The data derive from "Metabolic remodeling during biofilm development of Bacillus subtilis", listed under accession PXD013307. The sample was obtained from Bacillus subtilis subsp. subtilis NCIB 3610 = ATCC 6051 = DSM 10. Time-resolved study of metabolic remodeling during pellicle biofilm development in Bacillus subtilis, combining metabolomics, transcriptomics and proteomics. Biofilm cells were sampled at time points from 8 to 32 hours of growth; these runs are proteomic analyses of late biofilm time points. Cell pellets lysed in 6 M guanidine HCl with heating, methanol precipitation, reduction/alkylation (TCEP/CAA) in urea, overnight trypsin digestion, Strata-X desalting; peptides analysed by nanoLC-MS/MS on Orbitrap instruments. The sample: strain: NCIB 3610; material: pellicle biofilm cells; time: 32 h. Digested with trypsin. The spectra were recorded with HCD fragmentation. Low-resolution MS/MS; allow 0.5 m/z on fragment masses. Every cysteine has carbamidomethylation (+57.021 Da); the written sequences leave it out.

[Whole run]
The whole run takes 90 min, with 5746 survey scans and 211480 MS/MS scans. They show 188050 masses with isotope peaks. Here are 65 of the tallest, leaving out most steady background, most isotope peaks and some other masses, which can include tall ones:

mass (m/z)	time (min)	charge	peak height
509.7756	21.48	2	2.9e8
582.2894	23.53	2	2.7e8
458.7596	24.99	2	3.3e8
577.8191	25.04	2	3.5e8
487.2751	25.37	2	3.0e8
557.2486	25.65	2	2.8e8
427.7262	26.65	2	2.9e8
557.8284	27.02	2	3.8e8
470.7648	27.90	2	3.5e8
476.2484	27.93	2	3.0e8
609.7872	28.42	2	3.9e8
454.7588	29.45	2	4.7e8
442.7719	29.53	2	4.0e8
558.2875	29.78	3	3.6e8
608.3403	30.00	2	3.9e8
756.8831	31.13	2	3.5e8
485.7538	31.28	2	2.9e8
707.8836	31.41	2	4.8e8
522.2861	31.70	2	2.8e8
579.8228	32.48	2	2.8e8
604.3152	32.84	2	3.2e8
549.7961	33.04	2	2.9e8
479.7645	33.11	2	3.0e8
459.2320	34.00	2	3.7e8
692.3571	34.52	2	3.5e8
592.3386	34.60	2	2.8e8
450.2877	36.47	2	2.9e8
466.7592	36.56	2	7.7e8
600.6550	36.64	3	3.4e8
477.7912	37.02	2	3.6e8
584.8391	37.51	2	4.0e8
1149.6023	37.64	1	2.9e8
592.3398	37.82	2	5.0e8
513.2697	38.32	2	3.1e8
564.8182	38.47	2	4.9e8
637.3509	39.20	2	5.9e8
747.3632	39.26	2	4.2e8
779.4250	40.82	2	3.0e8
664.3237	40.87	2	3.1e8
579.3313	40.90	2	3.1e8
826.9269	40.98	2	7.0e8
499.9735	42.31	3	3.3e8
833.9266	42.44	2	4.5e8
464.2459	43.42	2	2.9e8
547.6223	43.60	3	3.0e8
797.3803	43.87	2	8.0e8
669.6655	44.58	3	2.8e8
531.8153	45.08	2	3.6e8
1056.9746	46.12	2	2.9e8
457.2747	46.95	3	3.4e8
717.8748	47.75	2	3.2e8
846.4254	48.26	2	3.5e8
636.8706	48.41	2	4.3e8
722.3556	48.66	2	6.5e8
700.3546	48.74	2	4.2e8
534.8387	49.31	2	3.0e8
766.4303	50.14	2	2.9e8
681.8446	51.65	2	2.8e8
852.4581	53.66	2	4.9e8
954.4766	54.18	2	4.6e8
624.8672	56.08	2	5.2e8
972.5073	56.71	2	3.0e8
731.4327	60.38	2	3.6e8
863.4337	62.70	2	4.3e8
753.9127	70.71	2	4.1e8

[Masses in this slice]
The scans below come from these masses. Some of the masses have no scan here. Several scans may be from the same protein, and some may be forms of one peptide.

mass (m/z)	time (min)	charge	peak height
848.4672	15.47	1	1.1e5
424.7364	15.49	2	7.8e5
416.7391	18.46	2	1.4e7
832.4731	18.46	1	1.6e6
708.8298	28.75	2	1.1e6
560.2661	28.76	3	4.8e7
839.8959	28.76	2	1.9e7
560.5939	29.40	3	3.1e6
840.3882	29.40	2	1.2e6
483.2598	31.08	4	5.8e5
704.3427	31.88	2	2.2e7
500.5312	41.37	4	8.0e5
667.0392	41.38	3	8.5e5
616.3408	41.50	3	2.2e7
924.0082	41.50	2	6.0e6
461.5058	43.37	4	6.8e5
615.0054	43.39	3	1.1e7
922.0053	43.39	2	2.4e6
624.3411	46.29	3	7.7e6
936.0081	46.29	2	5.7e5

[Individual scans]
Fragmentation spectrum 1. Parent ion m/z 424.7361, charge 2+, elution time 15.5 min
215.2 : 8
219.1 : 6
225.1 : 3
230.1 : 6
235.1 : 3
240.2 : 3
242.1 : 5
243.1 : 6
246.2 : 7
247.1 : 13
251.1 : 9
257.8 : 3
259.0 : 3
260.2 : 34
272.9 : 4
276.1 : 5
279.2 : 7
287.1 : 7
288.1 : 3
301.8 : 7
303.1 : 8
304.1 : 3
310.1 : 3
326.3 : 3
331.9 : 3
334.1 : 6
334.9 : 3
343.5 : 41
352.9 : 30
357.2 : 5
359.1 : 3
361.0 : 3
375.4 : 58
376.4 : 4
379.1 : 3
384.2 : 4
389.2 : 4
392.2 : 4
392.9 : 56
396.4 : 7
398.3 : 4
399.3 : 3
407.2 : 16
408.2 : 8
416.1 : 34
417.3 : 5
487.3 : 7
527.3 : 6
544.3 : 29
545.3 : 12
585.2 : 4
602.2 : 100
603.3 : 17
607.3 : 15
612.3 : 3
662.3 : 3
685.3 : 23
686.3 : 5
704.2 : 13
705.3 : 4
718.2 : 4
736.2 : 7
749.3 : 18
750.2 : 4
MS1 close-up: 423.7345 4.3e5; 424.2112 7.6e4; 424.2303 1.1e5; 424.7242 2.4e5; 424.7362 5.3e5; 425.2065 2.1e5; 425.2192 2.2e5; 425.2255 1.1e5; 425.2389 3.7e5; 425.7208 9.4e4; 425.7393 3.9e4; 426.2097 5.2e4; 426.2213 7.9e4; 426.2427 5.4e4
Ranked matches:
* VM(ox)GELKR	confident, 98%
From: Negative regulator of genetic competence ClpC/MecB (clpC, P37571)
Fragment matches:
215.2 : 8 unassigned
219.1 : 6 a2
225.1 : 3 unassigned
230.1 : 6 unassigned
235.1 : 3 unassigned
240.2 : 3 unassigned
242.1 : 5 unassigned
243.1 : 6 unassigned
246.2 : 7 unassigned
247.1 : 13 b2
251.1 : 9 unassigned
257.8 : 3 unassigned
259.0 : 3 unassigned
260.2 : 34 unassigned
272.9 : 4 unassigned
276.1 : 5 a3
279.2 : 7 unassigned
287.1 : 7 unassigned
288.1 : 3 unassigned
301.8 : 7 unassigned
303.1 : 8 y2
304.1 : 3 unassigned
310.1 : 3 unassigned
326.3 : 3 unassigned
331.9 : 3 unassigned
334.1 : 6 unassigned
334.9 : 3 unassigned
343.5 : 41 unassigned
352.9 : 30 unassigned
357.2 : 5 unassigned
359.1 : 3 unassigned
361.0 : 3 unassigned
375.4 : 58 y6(2+)
376.4 : 4 unassigned
379.1 : 3 unassigned
384.2 : 4 unassigned
389.2 : 4 unassigned
392.2 : 4 unassigned
392.9 : 56 unassigned
396.4 : 7 unassigned
398.3 : 4 unassigned
399.3 : 3 unassigned
407.2 : 16 unassigned
408.2 : 8 unassigned
416.1 : 34 unassigned
417.3 : 5 unassigned
487.3 : 7 unassigned
527.3 : 6 y4-H2O
544.3 : 29 unassigned
545.3 : 12 unassigned
585.2 : 4 unassigned
602.2 : 100 y5
603.3 : 17 y5 13C
607.3 : 15 unassigned
612.3 : 3 unassigned
662.3 : 3 unassigned
685.3 : 23 unassigned
686.3 : 5 unassigned
704.2 : 13 unassigned
705.3 : 4 unassigned
718.2 : 4 unassigned
736.2 : 7 unassigned
749.3 : 18 y6
750.2 : 4 y6 13C

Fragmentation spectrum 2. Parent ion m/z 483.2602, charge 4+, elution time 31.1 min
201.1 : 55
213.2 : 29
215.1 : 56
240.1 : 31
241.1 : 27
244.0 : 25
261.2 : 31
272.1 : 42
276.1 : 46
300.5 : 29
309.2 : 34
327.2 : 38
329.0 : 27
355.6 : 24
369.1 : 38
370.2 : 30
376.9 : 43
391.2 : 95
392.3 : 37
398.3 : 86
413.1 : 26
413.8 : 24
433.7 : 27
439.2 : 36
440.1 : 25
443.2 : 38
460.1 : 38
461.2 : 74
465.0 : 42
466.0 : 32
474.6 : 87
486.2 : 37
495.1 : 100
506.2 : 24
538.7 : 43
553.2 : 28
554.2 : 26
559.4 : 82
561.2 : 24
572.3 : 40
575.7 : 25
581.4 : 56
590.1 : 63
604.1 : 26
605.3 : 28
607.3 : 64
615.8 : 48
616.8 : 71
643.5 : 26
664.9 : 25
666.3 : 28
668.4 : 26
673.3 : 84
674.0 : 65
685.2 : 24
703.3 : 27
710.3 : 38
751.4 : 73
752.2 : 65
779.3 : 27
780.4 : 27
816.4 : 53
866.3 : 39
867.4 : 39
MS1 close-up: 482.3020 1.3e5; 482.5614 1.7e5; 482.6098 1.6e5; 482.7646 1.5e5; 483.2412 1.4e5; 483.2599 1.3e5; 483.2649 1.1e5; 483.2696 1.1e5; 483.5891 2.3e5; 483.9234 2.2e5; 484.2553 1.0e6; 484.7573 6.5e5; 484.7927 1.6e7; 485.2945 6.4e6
Ranked matches:
* VAEEGVDLEYGARPLRR	confident, 99%
From: Negative regulator of genetic competence ClpC/MecB (clpC, P37571)
Fragment matches:
201.1 : 55 unassigned
213.2 : 29 unassigned
215.1 : 56 unassigned
240.1 : 31 unassigned
241.1 : 27 unassigned
244.0 : 25 unassigned
261.2 : 31 unassigned
272.1 : 42 a3
276.1 : 46 unassigned
300.5 : 29 unassigned
309.2 : 34 unassigned
327.2 : 38 unassigned
329.0 : 27 unassigned
355.6 : 24 unassigned
369.1 : 38 unassigned
370.2 : 30 unassigned
376.9 : 43 unassigned
391.2 : 95 unassigned
392.3 : 37 unassigned
398.3 : 86 unassigned
413.1 : 26 unassigned
413.8 : 24 unassigned
433.7 : 27 unassigned
439.2 : 36 unassigned
440.1 : 25 unassigned
443.2 : 38 unassigned
460.1 : 38 unassigned
461.2 : 74 unassigned
465.0 : 42 unassigned
466.0 : 32 unassigned
474.6 : 87 unassigned
486.2 : 37 b5
495.1 : 100 y8(2+)
506.2 : 24 unassigned
538.7 : 43 unassigned
553.2 : 28 b10(2+)
554.2 : 26 unassigned
559.4 : 82 y9(2+)
561.2 : 24 unassigned
572.3 : 40 unassigned
575.7 : 25 unassigned
581.4 : 56 unassigned
590.1 : 63 unassigned
604.1 : 26 unassigned
605.3 : 28 unassigned
607.3 : 64 unassigned
615.8 : 48 y10(2+)
616.8 : 71 unassigned
643.5 : 26 unassigned
664.9 : 25 unassigned
666.3 : 28 unassigned
668.4 : 26 unassigned
673.3 : 84 y11(2+)
674.0 : 65 unassigned
685.2 : 24 unassigned
703.3 : 27 unassigned
710.3 : 38 unassigned
751.4 : 73 y13(2+)
752.2 : 65 unassigned
779.3 : 27 unassigned
780.4 : 27 unassigned
816.4 : 53 y14(2+)
866.3 : 39 unassigned
867.4 : 39 unassigned

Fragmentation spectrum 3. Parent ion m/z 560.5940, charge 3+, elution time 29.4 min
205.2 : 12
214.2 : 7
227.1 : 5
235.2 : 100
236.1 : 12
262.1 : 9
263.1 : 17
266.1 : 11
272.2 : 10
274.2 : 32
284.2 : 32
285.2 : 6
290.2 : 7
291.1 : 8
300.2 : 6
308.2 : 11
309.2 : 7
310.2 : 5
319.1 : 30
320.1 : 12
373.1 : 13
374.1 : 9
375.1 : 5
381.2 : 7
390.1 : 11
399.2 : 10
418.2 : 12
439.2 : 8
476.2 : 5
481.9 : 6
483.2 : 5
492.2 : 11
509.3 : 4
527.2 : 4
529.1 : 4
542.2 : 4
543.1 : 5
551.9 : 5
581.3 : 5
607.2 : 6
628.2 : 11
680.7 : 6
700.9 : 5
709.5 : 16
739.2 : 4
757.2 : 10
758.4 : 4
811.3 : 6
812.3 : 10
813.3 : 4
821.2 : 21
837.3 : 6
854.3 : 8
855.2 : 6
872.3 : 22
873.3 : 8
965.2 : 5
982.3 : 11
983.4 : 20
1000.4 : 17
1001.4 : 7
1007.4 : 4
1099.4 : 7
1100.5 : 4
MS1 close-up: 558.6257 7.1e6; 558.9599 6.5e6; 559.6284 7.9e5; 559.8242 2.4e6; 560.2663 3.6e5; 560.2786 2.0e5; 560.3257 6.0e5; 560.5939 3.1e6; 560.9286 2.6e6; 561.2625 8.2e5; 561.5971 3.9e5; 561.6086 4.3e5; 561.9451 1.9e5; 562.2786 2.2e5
Ranked matches:
* YVGFNVQDETQN(deam)HK	fairly confident, 90%
* YVGFNVQDETQ(deam)NHK	doubtful, 5%
Too few site-determining ions to place the modification firmly.
From: Negative regulator of genetic competence ClpC/MecB (clpC, P37571)
Fragment matches (best match):
205.2 : 12 unassigned
214.2 : 7 unassigned
227.1 : 5 unassigned
235.2 : 100 a2
236.1 : 12 unassigned
262.1 : 9 unassigned
263.1 : 17 b2
266.1 : 11 y2-H2O
272.2 : 10 unassigned
274.2 : 32 unassigned
284.2 : 32 y2
285.2 : 6 unassigned
290.2 : 7 unassigned
291.1 : 8 unassigned
300.2 : 6 unassigned
308.2 : 11 unassigned
309.2 : 7 unassigned
310.2 : 5 unassigned
319.1 : 30 unassigned
320.1 : 12 unassigned
373.1 : 13 unassigned
374.1 : 9 unassigned
375.1 : 5 unassigned
381.2 : 7 y3-H2O
390.1 : 11 unassigned
399.2 : 10 y3
418.2 : 12 unassigned
439.2 : 8 a4
476.2 : 5 unassigned
481.9 : 6 unassigned
483.2 : 5 unassigned
492.2 : 11 y8-NH3(2+) or y8-H2O(2+)
509.3 : 4 y4-H2O
527.2 : 4 y4
529.1 : 4 unassigned
542.2 : 4 unassigned
543.1 : 5 unassigned
551.9 : 5 unassigned
581.3 : 5 b5
607.2 : 6 y10(2+)
628.2 : 11 y5
680.7 : 6 y11(2+)
700.9 : 5 unassigned
709.5 : 16 y12(2+)
739.2 : 4 y6-H2O
757.2 : 10 unassigned
758.4 : 4 unassigned
811.3 : 6 unassigned
812.3 : 10 unassigned
813.3 : 4 unassigned
821.2 : 21 unassigned
837.3 : 6 unassigned
854.3 : 8 y7-H2O
855.2 : 6 unassigned
872.3 : 22 y7
873.3 : 8 y7 13C
965.2 : 5 unassigned
982.3 : 11 unassigned
983.4 : 20 y8-NH3
1000.4 : 17 y8
1001.4 : 7 y8 13C
1007.4 : 4 unassigned
1099.4 : 7 y9
1100.5 : 4 y9 13C

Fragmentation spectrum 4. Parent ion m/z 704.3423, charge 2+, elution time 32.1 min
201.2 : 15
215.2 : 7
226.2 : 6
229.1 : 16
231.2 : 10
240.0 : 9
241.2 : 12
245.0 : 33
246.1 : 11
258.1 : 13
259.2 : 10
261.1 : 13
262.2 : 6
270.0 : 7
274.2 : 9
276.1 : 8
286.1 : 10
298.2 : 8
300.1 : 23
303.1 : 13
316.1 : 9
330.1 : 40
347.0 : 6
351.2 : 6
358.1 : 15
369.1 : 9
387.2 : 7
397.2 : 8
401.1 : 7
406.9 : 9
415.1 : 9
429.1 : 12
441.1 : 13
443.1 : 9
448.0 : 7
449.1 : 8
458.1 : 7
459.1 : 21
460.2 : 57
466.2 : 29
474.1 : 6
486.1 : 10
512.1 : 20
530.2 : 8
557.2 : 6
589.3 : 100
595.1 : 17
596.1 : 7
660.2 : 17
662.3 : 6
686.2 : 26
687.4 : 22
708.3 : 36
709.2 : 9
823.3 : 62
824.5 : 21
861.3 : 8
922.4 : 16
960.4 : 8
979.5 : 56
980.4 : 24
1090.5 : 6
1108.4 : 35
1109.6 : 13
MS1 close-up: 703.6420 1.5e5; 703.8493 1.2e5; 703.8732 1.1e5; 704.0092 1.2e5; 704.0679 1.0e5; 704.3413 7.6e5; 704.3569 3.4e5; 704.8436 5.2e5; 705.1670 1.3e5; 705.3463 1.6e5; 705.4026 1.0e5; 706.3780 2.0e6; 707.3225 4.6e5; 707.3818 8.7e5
Ranked matches:
* VAEEGVDLEYGAR	confident, 99%
From: Negative regulator of genetic competence ClpC/MecB (clpC, P37571)
Fragment matches:
201.2 : 15 unassigned
215.2 : 7 unassigned
226.2 : 6 unassigned
229.1 : 16 y2-NH3
231.2 : 10 unassigned
240.0 : 9 unassigned
241.2 : 12 unassigned
245.0 : 33 unassigned
246.1 : 11 y2
258.1 : 13 unassigned
259.2 : 10 unassigned
261.1 : 13 unassigned
262.2 : 6 unassigned
270.0 : 7 unassigned
274.2 : 9 unassigned
276.1 : 8 unassigned
286.1 : 10 y3-NH3
298.2 : 8 unassigned
300.1 : 23 b3
303.1 : 13 y3
316.1 : 9 unassigned
330.1 : 40 unassigned
347.0 : 6 unassigned
351.2 : 6 unassigned
358.1 : 15 unassigned
369.1 : 9 unassigned
387.2 : 7 unassigned
397.2 : 8 unassigned
401.1 : 7 a4
406.9 : 9 unassigned
415.1 : 9 unassigned
429.1 : 12 b4
441.1 : 13 unassigned
443.1 : 9 unassigned
448.0 : 7 unassigned
449.1 : 8 y4-NH3
458.1 : 7 a5
459.1 : 21 unassigned
460.2 : 57 unassigned
466.2 : 29 y4
474.1 : 6 unassigned
486.1 : 10 b5
512.1 : 20 unassigned
530.2 : 8 unassigned
557.2 : 6 a6
589.3 : 100 unassigned
595.1 : 17 y5
596.1 : 7 y5 13C
660.2 : 17 unassigned
662.3 : 6 unassigned
686.2 : 26 unassigned
687.4 : 22 unassigned
708.3 : 36 y6
709.2 : 9 y6 13C
823.3 : 62 y7
824.5 : 21 y7 13C
861.3 : 8 unassigned
922.4 : 16 y8
960.4 : 8 unassigned
979.5 : 56 y9
980.4 : 24 y9 13C
1090.5 : 6 y10-H2O
1108.4 : 35 y10
1109.6 : 13 y10 13C

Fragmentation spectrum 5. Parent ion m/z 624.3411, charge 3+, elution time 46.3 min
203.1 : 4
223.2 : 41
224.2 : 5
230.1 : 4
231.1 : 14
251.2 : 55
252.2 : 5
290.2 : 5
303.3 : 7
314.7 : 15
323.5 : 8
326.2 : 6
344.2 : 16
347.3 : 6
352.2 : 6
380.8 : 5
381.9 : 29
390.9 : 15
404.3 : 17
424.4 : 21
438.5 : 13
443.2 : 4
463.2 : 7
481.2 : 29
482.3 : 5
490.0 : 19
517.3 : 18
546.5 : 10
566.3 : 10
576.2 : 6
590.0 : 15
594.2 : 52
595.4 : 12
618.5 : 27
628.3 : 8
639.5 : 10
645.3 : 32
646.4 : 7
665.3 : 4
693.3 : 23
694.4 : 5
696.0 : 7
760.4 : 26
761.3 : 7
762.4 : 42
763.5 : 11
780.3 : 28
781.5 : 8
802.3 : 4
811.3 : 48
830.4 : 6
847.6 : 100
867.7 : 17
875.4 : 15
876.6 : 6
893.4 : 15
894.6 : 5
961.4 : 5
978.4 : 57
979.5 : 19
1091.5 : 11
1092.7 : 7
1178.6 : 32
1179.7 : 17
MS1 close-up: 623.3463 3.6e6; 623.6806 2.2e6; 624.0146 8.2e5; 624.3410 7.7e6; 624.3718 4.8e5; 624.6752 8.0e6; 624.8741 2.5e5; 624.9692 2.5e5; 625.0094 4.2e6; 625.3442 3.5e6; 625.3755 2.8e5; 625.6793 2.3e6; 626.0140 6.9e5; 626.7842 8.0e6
Ranked matches:
* HLTEIVSLMSDQLTKR	confident, 99%
From: Negative regulator of genetic competence ClpC/MecB (clpC, P37571)
Fragment matches:
203.1 : 4 unassigned
223.2 : 41 a2
224.2 : 5 unassigned
230.1 : 4 unassigned
231.1 : 14 unassigned
251.2 : 55 b2
252.2 : 5 unassigned
290.2 : 5 unassigned
303.3 : 7 y2
314.7 : 15 unassigned
323.5 : 8 unassigned
326.2 : 6 unassigned
344.2 : 16 unassigned
347.3 : 6 b6(2+)
352.2 : 6 b3
380.8 : 5 y6(2+)
381.9 : 29 unassigned
390.9 : 15 b7(2+)
404.3 : 17 y3
424.4 : 21 y7(2+)
438.5 : 13 unassigned
443.2 : 4 unassigned
463.2 : 7 b4-H2O
481.2 : 29 b4
482.3 : 5 b4 13C
490.0 : 19 y8(2+)
517.3 : 18 y4
546.5 : 10 y9(2+)
566.3 : 10 a5 or b15(3+)
576.2 : 6 b5-H2O
590.0 : 15 y10(2+)
594.2 : 52 b5
595.4 : 12 b5 13C
618.5 : 27 p-H2O(3+)
628.3 : 8 y5-NH3
639.5 : 10 y11(2+)
645.3 : 32 y5
646.4 : 7 y5 13C
665.3 : 4 a6
693.3 : 23 b6
694.4 : 5 b6 13C
696.0 : 7 y12(2+)
760.4 : 26 y6 or y13(2+)
761.3 : 7 unassigned
762.4 : 42 b7-H2O
763.5 : 11 b7-H2O 13C
780.3 : 28 b7
781.5 : 8 b7 13C
802.3 : 4 unassigned
811.3 : 48 y14(2+)
830.4 : 6 y7-NH3
847.6 : 100 unassigned
867.7 : 17 y15(2+)
875.4 : 15 b8-H2O
876.6 : 6 b8-H2O 13C
893.4 : 15 b8
894.6 : 5 b8 13C
961.4 : 5 y8-NH3
978.4 : 57 y8
979.5 : 19 y8 13C
1091.5 : 11 y9
1092.7 : 7 y9 13C
1178.6 : 32 y10
1179.7 : 17 y10 13C

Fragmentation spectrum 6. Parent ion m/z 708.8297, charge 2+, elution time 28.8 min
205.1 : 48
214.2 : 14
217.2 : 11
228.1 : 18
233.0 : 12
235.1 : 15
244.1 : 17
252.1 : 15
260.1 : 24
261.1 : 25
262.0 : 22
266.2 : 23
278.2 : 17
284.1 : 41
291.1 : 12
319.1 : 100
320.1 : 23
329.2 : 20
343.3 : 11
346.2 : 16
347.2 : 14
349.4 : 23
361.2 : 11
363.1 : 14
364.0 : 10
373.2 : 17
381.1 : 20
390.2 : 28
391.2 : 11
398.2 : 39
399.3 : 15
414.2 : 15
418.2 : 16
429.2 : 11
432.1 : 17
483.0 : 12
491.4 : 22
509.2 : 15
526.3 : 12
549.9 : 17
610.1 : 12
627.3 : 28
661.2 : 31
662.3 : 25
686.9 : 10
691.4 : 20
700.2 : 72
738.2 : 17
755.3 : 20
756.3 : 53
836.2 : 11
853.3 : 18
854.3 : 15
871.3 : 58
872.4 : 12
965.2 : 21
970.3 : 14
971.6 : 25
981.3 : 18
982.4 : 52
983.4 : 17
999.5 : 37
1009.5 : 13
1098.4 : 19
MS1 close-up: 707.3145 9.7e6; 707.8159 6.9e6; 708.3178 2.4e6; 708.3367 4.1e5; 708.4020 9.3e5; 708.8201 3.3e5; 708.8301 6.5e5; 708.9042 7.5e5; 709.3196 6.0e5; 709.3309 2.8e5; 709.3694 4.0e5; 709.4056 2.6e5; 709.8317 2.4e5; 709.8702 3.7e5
Ranked matches:
* GFNVQDETQNHK	confident, 99%
From: Negative regulator of genetic competence ClpC/MecB (clpC, P37571)
Fragment matches:
205.1 : 48 b2
214.2 : 14 unassigned
217.2 : 11 unassigned
228.1 : 18 unassigned
233.0 : 12 unassigned
235.1 : 15 unassigned
244.1 : 17 unassigned
252.1 : 15 unassigned
260.1 : 24 unassigned
261.1 : 25 unassigned
262.0 : 22 unassigned
266.2 : 23 unassigned
278.2 : 17 unassigned
284.1 : 41 y2
291.1 : 12 a3
319.1 : 100 b3
320.1 : 23 unassigned
329.2 : 20 unassigned
343.3 : 11 unassigned
346.2 : 16 unassigned
347.2 : 14 unassigned
349.4 : 23 unassigned
361.2 : 11 unassigned
363.1 : 14 unassigned
364.0 : 10 unassigned
373.2 : 17 unassigned
381.1 : 20 y3-NH3
390.2 : 28 a4
391.2 : 11 unassigned
398.2 : 39 y3
399.3 : 15 y3 13C
414.2 : 15 unassigned
418.2 : 16 b4
429.2 : 11 unassigned
432.1 : 17 unassigned
483.0 : 12 unassigned
491.4 : 22 unassigned
509.2 : 15 y4-NH3
526.3 : 12 y4
549.9 : 17 y9(2+)
610.1 : 12 unassigned
627.3 : 28 y5
661.2 : 31 b6
662.3 : 25 unassigned
686.9 : 10 unassigned
691.4 : 20 unassigned
700.2 : 72 unassigned
738.2 : 17 unassigned
755.3 : 20 unassigned
756.3 : 53 y6
836.2 : 11 unassigned
853.3 : 18 unassigned
854.3 : 15 unassigned
871.3 : 58 y7
872.4 : 12 y7 13C
965.2 : 21 unassigned
970.3 : 14 unassigned
971.6 : 25 unassigned
981.3 : 18 unassigned
982.4 : 52 y8-NH3
983.4 : 17 y8-NH3 13C
999.5 : 37 y8
1009.5 : 13 unassigned
1098.4 : 19 y9

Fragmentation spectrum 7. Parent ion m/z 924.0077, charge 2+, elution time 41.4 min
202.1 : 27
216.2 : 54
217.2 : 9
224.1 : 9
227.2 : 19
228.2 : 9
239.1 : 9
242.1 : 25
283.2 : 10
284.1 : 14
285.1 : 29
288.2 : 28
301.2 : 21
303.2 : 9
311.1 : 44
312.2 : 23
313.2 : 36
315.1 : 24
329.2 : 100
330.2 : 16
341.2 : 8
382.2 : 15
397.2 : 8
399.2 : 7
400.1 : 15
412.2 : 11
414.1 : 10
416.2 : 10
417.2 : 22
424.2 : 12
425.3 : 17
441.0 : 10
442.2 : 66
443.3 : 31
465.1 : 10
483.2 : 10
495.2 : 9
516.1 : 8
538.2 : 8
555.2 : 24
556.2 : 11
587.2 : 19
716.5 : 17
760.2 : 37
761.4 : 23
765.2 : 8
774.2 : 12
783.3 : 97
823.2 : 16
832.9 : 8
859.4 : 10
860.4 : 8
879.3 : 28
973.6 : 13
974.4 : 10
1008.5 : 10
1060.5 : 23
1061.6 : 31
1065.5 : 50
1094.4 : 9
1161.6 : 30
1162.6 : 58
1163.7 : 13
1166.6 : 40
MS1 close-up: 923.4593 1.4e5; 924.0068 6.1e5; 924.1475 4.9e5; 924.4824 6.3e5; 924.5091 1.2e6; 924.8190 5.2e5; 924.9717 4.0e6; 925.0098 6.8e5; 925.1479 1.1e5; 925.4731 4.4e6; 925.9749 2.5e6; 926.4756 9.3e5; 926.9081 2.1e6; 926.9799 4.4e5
Ranked matches:
* NTILIMTSNVGASELKR	confident, 99%
From: Negative regulator of genetic competence ClpC/MecB (clpC, P37571)
Fragment matches:
202.1 : 27 unassigned
216.2 : 54 b2
217.2 : 9 unassigned
224.1 : 9 unassigned
227.2 : 19 unassigned
228.2 : 9 unassigned
239.1 : 9 unassigned
242.1 : 25 unassigned
283.2 : 10 unassigned
284.1 : 14 unassigned
285.1 : 29 y2-H2O
288.2 : 28 unassigned
301.2 : 21 a3
303.2 : 9 y2
311.1 : 44 b3-H2O
312.2 : 23 unassigned
313.2 : 36 unassigned
315.1 : 24 unassigned
329.2 : 100 b3
330.2 : 16 unassigned
341.2 : 8 unassigned
382.2 : 15 unassigned
397.2 : 8 unassigned
399.2 : 7 y3-NH3
400.1 : 15 unassigned
412.2 : 11 unassigned
414.1 : 10 a4
416.2 : 10 y3
417.2 : 22 unassigned
424.2 : 12 b4-H2O
425.3 : 17 b4-NH3
441.0 : 10 unassigned
442.2 : 66 b4
443.3 : 31 unassigned
465.1 : 10 unassigned
483.2 : 10 unassigned
495.2 : 9 unassigned
516.1 : 8 unassigned
538.2 : 8 b5-NH3
555.2 : 24 b5
556.2 : 11 b5 13C
587.2 : 19 unassigned
716.5 : 17 unassigned
760.2 : 37 y7 or y14(2+)
761.4 : 23 unassigned
765.2 : 8 unassigned
774.2 : 12 unassigned
783.3 : 97 unassigned
823.2 : 16 unassigned
832.9 : 8 unassigned
859.4 : 10 y8
860.4 : 8 unassigned
879.3 : 28 unassigned
973.6 : 13 y9
974.4 : 10 y9 13C
1008.5 : 10 unassigned
1060.5 : 23 y10
1061.6 : 31 unassigned
1065.5 : 50 unassigned
1094.4 : 9 unassigned
1161.6 : 30 y11
1162.6 : 58 unassigned
1163.7 : 13 unassigned
1166.6 : 40 unassigned

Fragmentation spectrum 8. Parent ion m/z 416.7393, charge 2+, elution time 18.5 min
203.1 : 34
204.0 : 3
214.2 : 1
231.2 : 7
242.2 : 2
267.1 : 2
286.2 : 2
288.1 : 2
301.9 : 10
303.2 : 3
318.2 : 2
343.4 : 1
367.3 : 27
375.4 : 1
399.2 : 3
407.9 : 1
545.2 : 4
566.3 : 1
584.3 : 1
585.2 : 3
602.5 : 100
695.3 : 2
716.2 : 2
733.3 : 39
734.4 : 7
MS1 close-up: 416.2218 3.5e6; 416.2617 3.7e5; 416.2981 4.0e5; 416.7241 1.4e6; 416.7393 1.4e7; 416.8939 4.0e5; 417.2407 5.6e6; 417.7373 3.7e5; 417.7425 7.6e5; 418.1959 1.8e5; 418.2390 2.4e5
Against scan 1, this peptide measures about 15.99 Da lighter. Recurring here: that scan's y2 and y5. Shifted by that mass, divided by the ion's charge: scan 1's b2 to 231.2, y6 to 733.3, y6(2+) to 367.3.
Ranked matches:
* VMGELKR	confident, 98%
From: Negative regulator of genetic competence ClpC/MecB (clpC, P37571)
Fragment matches:
203.1 : 34 a2
204.0 : 3 unassigned
214.2 : 1 unassigned
231.2 : 7 b2
242.2 : 2 unassigned
267.1 : 2 unassigned
286.2 : 2 unassigned
288.1 : 2 unassigned
301.9 : 10 y5(2+)
303.2 : 3 y2
318.2 : 2 unassigned
343.4 : 1 unassigned
367.3 : 27 y6(2+)
375.4 : 1 unassigned
399.2 : 3 unassigned
407.9 : 1 unassigned
545.2 : 4 y4
566.3 : 1 unassigned
584.3 : 1 unassigned
585.2 : 3 y5-NH3
602.5 : 100 y5
695.3 : 2 unassigned
716.2 : 2 unassigned
733.3 : 39 y6
734.4 : 7 y6 13C

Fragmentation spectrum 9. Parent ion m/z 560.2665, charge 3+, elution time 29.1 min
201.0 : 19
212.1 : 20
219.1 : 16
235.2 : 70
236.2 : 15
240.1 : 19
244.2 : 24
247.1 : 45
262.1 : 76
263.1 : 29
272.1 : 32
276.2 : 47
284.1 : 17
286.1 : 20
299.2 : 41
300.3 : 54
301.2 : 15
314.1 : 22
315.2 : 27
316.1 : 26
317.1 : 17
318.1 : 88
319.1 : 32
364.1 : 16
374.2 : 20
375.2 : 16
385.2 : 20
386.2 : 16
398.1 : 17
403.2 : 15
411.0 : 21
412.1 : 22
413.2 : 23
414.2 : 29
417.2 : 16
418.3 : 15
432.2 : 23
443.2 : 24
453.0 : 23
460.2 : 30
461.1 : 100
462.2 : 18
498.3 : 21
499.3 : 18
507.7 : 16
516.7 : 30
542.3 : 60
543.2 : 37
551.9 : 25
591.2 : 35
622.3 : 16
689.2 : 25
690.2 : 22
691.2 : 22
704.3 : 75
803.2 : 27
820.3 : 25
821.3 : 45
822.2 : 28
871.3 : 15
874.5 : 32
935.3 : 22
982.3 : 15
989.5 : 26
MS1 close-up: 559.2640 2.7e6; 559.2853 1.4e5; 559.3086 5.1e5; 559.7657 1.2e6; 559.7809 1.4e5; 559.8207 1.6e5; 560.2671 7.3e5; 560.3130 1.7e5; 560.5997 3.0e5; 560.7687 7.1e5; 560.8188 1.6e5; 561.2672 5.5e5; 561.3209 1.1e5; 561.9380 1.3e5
Compared with scan 6, the neutral mass is about 262.13 Da heavier. The two peak together, so the shorter may have broken off the longer in the ion source. Shared peaks include scan 6's y2, y3 and y7.
Ranked matches:
* YVGFNVQDETQNHK	fairly confident, 90%
From: Negative regulator of genetic competence ClpC/MecB (clpC, P37571)
Fragment matches:
201.0 : 19 unassigned
212.1 : 20 unassigned
219.1 : 16 unassigned
235.2 : 70 a2
236.2 : 15 unassigned
240.1 : 19 unassigned
244.2 : 24 unassigned
247.1 : 45 unassigned
262.1 : 76 unassigned
263.1 : 29 unassigned
272.1 : 32 unassigned
276.2 : 47 unassigned
284.1 : 17 y2
286.1 : 20 unassigned
299.2 : 41 unassigned
300.3 : 54 unassigned
301.2 : 15 unassigned
314.1 : 22 unassigned
315.2 : 27 unassigned
316.1 : 26 unassigned
317.1 : 17 unassigned
318.1 : 88 unassigned
319.1 : 32 unassigned
364.1 : 16 unassigned
374.2 : 20 unassigned
375.2 : 16 unassigned
385.2 : 20 unassigned
386.2 : 16 unassigned
398.1 : 17 y3
403.2 : 15 unassigned
411.0 : 21 unassigned
412.1 : 22 unassigned
413.2 : 23 unassigned
414.2 : 29 unassigned
417.2 : 16 unassigned
418.3 : 15 unassigned
432.2 : 23 unassigned
443.2 : 24 unassigned
453.0 : 23 unassigned
460.2 : 30 unassigned
461.1 : 100 unassigned
462.2 : 18 unassigned
498.3 : 21 unassigned
499.3 : 18 unassigned
507.7 : 16 unassigned
516.7 : 30 unassigned
542.3 : 60 unassigned
543.2 : 37 unassigned
551.9 : 25 unassigned
591.2 : 35 unassigned
622.3 : 16 unassigned
689.2 : 25 unassigned
690.2 : 22 unassigned
691.2 : 22 unassigned
704.3 : 75 unassigned
803.2 : 27 unassigned
820.3 : 25 unassigned
821.3 : 45 unassigned
822.2 : 28 unassigned
871.3 : 15 y7
874.5 : 32 unassigned
935.3 : 22 unassigned
982.3 : 15 unassigned
989.5 : 26 unassigned

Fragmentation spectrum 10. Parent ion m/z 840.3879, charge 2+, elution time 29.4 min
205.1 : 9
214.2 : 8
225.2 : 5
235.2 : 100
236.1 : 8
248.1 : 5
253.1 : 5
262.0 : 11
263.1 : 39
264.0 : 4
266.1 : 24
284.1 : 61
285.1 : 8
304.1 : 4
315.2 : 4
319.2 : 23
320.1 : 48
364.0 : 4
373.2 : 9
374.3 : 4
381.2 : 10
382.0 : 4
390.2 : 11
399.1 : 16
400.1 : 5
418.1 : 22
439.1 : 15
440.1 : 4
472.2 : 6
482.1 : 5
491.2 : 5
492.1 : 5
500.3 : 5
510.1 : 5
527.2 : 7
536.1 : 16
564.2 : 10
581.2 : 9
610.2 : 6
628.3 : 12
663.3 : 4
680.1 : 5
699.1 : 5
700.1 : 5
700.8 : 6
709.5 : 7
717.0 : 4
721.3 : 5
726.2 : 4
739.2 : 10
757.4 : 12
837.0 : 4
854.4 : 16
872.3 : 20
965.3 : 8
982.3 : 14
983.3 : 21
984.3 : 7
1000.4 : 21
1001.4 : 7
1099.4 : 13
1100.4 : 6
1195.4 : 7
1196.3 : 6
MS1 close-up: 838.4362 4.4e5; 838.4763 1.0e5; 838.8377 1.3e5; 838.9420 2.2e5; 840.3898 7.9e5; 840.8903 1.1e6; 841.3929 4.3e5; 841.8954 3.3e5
The same neutral mass as scan 3, at another charge and at about the same time. Recurring here: that scan's y2, y3, y4, y5, y7, y8, y9 and y12(2+).
Ranked matches:
* YVGFNVQDETQN(deam)HK	confident, 98%
From: Negative regulator of genetic competence ClpC/MecB (clpC, P37571)
Fragment matches:
205.1 : 9 unassigned
214.2 : 8 unassigned
225.2 : 5 unassigned
235.2 : 100 a2
236.1 : 8 unassigned
248.1 : 5 unassigned
253.1 : 5 unassigned
262.0 : 11 unassigned
263.1 : 39 b2
264.0 : 4 unassigned
266.1 : 24 y2-H2O
284.1 : 61 y2
285.1 : 8 unassigned
304.1 : 4 unassigned
315.2 : 4 unassigned
319.2 : 23 unassigned
320.1 : 48 b3
364.0 : 4 unassigned
373.2 : 9 unassigned
374.3 : 4 unassigned
381.2 : 10 y3-H2O
382.0 : 4 unassigned
390.2 : 11 unassigned
399.1 : 16 y3
400.1 : 5 y3 13C
418.1 : 22 unassigned
439.1 : 15 a4
440.1 : 4 unassigned
472.2 : 6 unassigned
482.1 : 5 unassigned
491.2 : 5 unassigned
492.1 : 5 unassigned
500.3 : 5 unassigned
510.1 : 5 y4-NH3
527.2 : 7 y4
536.1 : 16 unassigned
564.2 : 10 b5-NH3
581.2 : 9 b5
610.2 : 6 y5-H2O
628.3 : 12 y5
663.3 : 4 b6-NH3
680.1 : 5 unassigned
699.1 : 5 unassigned
700.1 : 5 unassigned
700.8 : 6 unassigned
709.5 : 7 y12(2+)
717.0 : 4 unassigned
721.3 : 5 unassigned
726.2 : 4 unassigned
739.2 : 10 y6-H2O
757.4 : 12 y6
837.0 : 4 unassigned
854.4 : 16 y7-H2O
872.3 : 20 y7
965.3 : 8 unassigned
982.3 : 14 y8-H2O
983.3 : 21 y8-NH3
984.3 : 7 y8-NH3 13C
1000.4 : 21 y8
1001.4 : 7 y8 13C
1099.4 : 13 y9
1100.4 : 6 y9 13C
1195.4 : 7 y10-H2O
1196.3 : 6 y10-H2O 13C

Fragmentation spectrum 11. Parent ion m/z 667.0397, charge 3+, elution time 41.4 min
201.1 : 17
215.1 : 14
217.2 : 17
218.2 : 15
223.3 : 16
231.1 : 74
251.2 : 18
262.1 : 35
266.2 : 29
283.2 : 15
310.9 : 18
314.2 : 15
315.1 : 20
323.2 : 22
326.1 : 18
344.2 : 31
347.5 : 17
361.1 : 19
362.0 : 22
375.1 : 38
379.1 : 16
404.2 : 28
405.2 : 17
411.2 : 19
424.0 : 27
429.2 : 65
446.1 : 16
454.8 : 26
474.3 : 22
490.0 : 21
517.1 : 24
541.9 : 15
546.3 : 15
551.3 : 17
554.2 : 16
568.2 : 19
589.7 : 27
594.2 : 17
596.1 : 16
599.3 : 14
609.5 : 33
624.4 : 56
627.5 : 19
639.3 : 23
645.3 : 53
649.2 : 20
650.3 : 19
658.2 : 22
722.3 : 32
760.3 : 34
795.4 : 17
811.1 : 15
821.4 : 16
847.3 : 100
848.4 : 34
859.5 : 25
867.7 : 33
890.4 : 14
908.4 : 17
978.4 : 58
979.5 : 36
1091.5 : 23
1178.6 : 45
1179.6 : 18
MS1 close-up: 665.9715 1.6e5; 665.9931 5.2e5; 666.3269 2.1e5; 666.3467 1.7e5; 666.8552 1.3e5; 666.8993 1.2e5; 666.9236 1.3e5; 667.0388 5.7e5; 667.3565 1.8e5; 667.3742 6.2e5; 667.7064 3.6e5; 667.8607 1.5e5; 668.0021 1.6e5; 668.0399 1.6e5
Compared with scan 5, the neutral mass is about 128.10 Da heavier. Shared peaks include scan 5's y8(2+), y9, y9(2+), y10, y10(2+), y11(2+), y14(2+) and y15(2+). Moved by the same mass, divided by the ion's charge: scan 5's b2 to 379.1 (b3 here), b5 to 722.3 (b6 here), b6 to 821.4 (b7 here), b6(2+) to 411.2 (b7(2+) here), b7 to 908.4 (b8 here).
Ranked matches:
* KHLTEIVSLMSDQLTKR	confident, 99%
From: Negative regulator of genetic competence ClpC/MecB (clpC, P37571)
Fragment matches:
201.1 : 17 unassigned
215.1 : 14 unassigned
217.2 : 17 unassigned
218.2 : 15 unassigned
223.3 : 16 unassigned
231.1 : 74 unassigned
251.2 : 18 unassigned
262.1 : 35 unassigned
266.2 : 29 b2
283.2 : 15 unassigned
310.9 : 18 unassigned
314.2 : 15 unassigned
315.1 : 20 unassigned
323.2 : 22 y5(2+)
326.1 : 18 unassigned
344.2 : 31 unassigned
347.5 : 17 unassigned
361.1 : 19 b3-H2O
362.0 : 22 unassigned
375.1 : 38 unassigned
379.1 : 16 b3
404.2 : 28 y3
405.2 : 17 unassigned
411.2 : 19 b7(2+)
424.0 : 27 unassigned
429.2 : 65 unassigned
446.1 : 16 unassigned
454.8 : 26 b8(2+)
474.3 : 22 unassigned
490.0 : 21 y8(2+)
517.1 : 24 y4
541.9 : 15 unassigned
546.3 : 15 y9(2+)
551.3 : 17 unassigned
554.2 : 16 unassigned
568.2 : 19 unassigned
589.7 : 27 y10(2+)
594.2 : 17 unassigned
596.1 : 16 unassigned
599.3 : 14 unassigned
609.5 : 33 unassigned
624.4 : 56 y16(3+)
627.5 : 19 unassigned
639.3 : 23 y11(2+)
645.3 : 53 y5
649.2 : 20 unassigned
650.3 : 19 unassigned
658.2 : 22 unassigned
722.3 : 32 b6
760.3 : 34 y6
795.4 : 17 unassigned
811.1 : 15 y14(2+)
821.4 : 16 b7
847.3 : 100 y7
848.4 : 34 y7 13C
859.5 : 25 unassigned
867.7 : 33 y15(2+)
890.4 : 14 unassigned
908.4 : 17 b8
978.4 : 58 y8
979.5 : 36 y8 13C
1091.5 : 23 y9
1178.6 : 45 y10
1179.6 : 18 y10 13C

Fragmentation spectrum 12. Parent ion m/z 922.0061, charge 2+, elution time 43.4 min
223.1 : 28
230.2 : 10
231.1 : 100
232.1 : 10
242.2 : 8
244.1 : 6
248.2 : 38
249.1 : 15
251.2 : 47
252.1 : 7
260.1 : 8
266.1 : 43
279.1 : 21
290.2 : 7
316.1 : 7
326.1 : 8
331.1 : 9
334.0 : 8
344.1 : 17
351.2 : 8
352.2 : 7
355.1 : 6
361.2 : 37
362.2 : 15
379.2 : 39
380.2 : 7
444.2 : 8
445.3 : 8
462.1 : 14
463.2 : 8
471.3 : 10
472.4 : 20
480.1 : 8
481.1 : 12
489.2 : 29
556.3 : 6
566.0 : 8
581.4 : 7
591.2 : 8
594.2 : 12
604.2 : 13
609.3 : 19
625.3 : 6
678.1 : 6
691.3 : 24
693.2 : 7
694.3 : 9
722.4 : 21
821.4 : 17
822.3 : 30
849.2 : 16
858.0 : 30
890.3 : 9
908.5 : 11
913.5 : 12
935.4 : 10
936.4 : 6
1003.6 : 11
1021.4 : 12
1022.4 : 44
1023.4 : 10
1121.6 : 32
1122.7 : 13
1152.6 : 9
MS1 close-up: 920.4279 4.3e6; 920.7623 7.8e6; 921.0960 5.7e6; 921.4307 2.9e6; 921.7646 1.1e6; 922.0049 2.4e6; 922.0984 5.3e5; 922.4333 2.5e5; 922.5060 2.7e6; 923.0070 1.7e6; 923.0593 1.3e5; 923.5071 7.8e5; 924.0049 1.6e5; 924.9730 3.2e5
Against scan 11, this peptide measures about 156.10 Da lighter. Recurring here: that scan's b2, b3, b6, b7 and b8. Shifted by that mass: scan 11's y3 to 248.2 (y2 here), y4 to 361.2 (y3 here), y5 to 489.2 (y4 here), y6 to 604.2 (y5 here), y7 to 691.3 (y6 here).
Ranked matches:
* KHLTEIVSLMSDQLTK	confident, 99%
From: Negative regulator of genetic competence ClpC/MecB (clpC, P37571)
Fragment matches:
223.1 : 28 unassigned
230.2 : 10 y2-H2O
231.1 : 100 y2-NH3
232.1 : 10 unassigned
242.2 : 8 unassigned
244.1 : 6 unassigned
248.2 : 38 y2
249.1 : 15 unassigned
251.2 : 47 unassigned
252.1 : 7 unassigned
260.1 : 8 unassigned
266.1 : 43 b2
279.1 : 21 unassigned
290.2 : 7 unassigned
316.1 : 7 unassigned
326.1 : 8 unassigned
331.1 : 9 unassigned
334.0 : 8 unassigned
344.1 : 17 y3-NH3
351.2 : 8 a3
352.2 : 7 unassigned
355.1 : 6 unassigned
361.2 : 37 y3
362.2 : 15 unassigned
379.2 : 39 b3
380.2 : 7 b3 13C
444.2 : 8 unassigned
445.3 : 8 unassigned
462.1 : 14 unassigned
463.2 : 8 unassigned
471.3 : 10 y4-H2O
472.4 : 20 unassigned
480.1 : 8 b4
481.1 : 12 unassigned
489.2 : 29 y4
556.3 : 6 unassigned
566.0 : 8 unassigned
581.4 : 7 a5
591.2 : 8 unassigned
594.2 : 12 unassigned
604.2 : 13 y5
609.3 : 19 b5
625.3 : 6 unassigned
678.1 : 6 unassigned
691.3 : 24 y6
693.2 : 7 unassigned
694.3 : 9 unassigned
722.4 : 21 b6
821.4 : 17 b7
822.3 : 30 y7
849.2 : 16 unassigned
858.0 : 30 y15(2+)
890.3 : 9 unassigned
908.5 : 11 b8
913.5 : 12 unassigned
935.4 : 10 y8
936.4 : 6 y8 13C
1003.6 : 11 b9-H2O
1021.4 : 12 b9
1022.4 : 44 y9
1023.4 : 10 y9 13C
1121.6 : 32 y10
1122.7 : 13 y10 13C
1152.6 : 9 b10

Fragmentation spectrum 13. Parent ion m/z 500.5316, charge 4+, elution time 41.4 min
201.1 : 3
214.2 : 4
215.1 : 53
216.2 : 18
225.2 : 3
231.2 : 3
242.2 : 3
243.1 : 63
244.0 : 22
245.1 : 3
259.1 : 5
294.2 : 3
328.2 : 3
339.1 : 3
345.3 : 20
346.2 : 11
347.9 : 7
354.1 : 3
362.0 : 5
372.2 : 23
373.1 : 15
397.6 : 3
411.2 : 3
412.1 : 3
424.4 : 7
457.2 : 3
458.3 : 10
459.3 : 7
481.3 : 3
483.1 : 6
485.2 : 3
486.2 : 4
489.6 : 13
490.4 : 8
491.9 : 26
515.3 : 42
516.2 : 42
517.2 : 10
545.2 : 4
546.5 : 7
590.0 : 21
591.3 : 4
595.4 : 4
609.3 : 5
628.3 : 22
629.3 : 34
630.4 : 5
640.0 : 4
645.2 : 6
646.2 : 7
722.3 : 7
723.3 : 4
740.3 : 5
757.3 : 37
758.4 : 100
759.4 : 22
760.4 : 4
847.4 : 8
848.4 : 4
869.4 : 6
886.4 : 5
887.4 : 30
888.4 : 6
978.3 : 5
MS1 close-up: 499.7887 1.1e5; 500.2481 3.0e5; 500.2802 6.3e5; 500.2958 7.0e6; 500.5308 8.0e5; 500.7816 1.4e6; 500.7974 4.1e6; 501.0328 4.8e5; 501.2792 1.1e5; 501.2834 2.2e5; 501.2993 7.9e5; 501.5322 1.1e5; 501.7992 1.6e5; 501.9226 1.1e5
Same neutral mass as scan 11, in a different charge state and at about the same time. The peaks in common include scan 11's b6, y7, y9(2+) and y10(2+).
Ranked matches:
* KHLTEIVSLMSDQLTKR	confident, 99%
From: Negative regulator of genetic competence ClpC/MecB (clpC, P37571)
Fragment matches:
201.1 : 3 unassigned
214.2 : 4 unassigned
215.1 : 53 unassigned
216.2 : 18 unassigned
225.2 : 3 unassigned
231.2 : 3 unassigned
242.2 : 3 unassigned
243.1 : 63 unassigned
244.0 : 22 unassigned
245.1 : 3 unassigned
259.1 : 5 unassigned
294.2 : 3 unassigned
328.2 : 3 unassigned
339.1 : 3 unassigned
345.3 : 20 unassigned
346.2 : 11 unassigned
347.9 : 7 unassigned
354.1 : 3 unassigned
362.0 : 5 unassigned
372.2 : 23 unassigned
373.1 : 15 unassigned
397.6 : 3 unassigned
411.2 : 3 unassigned
412.1 : 3 unassigned
424.4 : 7 unassigned
457.2 : 3 unassigned
458.3 : 10 unassigned
459.3 : 7 unassigned
481.3 : 3 unassigned
483.1 : 6 unassigned
485.2 : 3 unassigned
486.2 : 4 unassigned
489.6 : 13 y8(2+) or b13-NH3(3+)
490.4 : 8 unassigned
491.9 : 26 unassigned
515.3 : 42 unassigned
516.2 : 42 unassigned
517.2 : 10 unassigned
545.2 : 4 unassigned
546.5 : 7 y9(2+)
590.0 : 21 y10(2+)
591.3 : 4 unassigned
595.4 : 4 unassigned
609.3 : 5 b5
628.3 : 22 y5-NH3
629.3 : 34 unassigned
630.4 : 5 unassigned
640.0 : 4 unassigned
645.2 : 6 unassigned
646.2 : 7 unassigned
722.3 : 7 b6
723.3 : 4 b6 13C
740.3 : 5 unassigned
757.3 : 37 unassigned
758.4 : 100 unassigned
759.4 : 22 unassigned
760.4 : 4 unassigned
847.4 : 8 y7
848.4 : 4 y7 13C
869.4 : 6 unassigned
886.4 : 5 unassigned
887.4 : 30 unassigned
888.4 : 6 unassigned
978.3 : 5 unassigned

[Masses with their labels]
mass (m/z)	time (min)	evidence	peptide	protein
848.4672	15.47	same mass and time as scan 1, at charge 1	VM(ox)GELKR	clpC
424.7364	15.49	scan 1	VM(ox)GELKR	clpC
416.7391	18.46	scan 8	VMGELKR	clpC
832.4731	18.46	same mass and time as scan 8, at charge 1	VMGELKR	clpC
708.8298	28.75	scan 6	GFNVQDETQNHK	clpC
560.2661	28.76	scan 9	YVGFNVQDETQNHK	clpC
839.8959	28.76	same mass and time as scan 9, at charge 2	YVGFNVQDETQNHK	clpC
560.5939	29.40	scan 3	YVGFNVQDETQN(deam)HK (site uncertain)	clpC
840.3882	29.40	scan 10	YVGFNVQDETQN(deam)HK	clpC
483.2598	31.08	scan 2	VAEEGVDLEYGARPLRR	clpC
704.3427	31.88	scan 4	VAEEGVDLEYGAR	clpC
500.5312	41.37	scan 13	KHLTEIVSLMSDQLTKR	clpC
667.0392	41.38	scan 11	KHLTEIVSLMSDQLTKR	clpC
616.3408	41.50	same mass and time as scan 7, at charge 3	NTILIMTSNVGASELKR	clpC
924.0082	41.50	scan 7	NTILIMTSNVGASELKR	clpC
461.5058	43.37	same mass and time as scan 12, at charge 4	KHLTEIVSLMSDQLTK	clpC
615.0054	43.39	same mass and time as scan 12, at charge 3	KHLTEIVSLMSDQLTK	clpC
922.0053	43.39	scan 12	KHLTEIVSLMSDQLTK	clpC
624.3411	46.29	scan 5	HLTEIVSLMSDQLTKR	clpC
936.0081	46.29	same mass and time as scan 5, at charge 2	HLTEIVSLMSDQLTKR	clpC

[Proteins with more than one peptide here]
- Scans 1, 2, 3, 4, 5, 6, 7, 8, 9, 10, 11, 12 and 13: 9 peptides of Negative regulator of genetic competence ClpC/MecB (clpC, P37571). These scans cover residues 651-667, 670-683, 689-695, 717-733 and 751-767 of its 810 residues.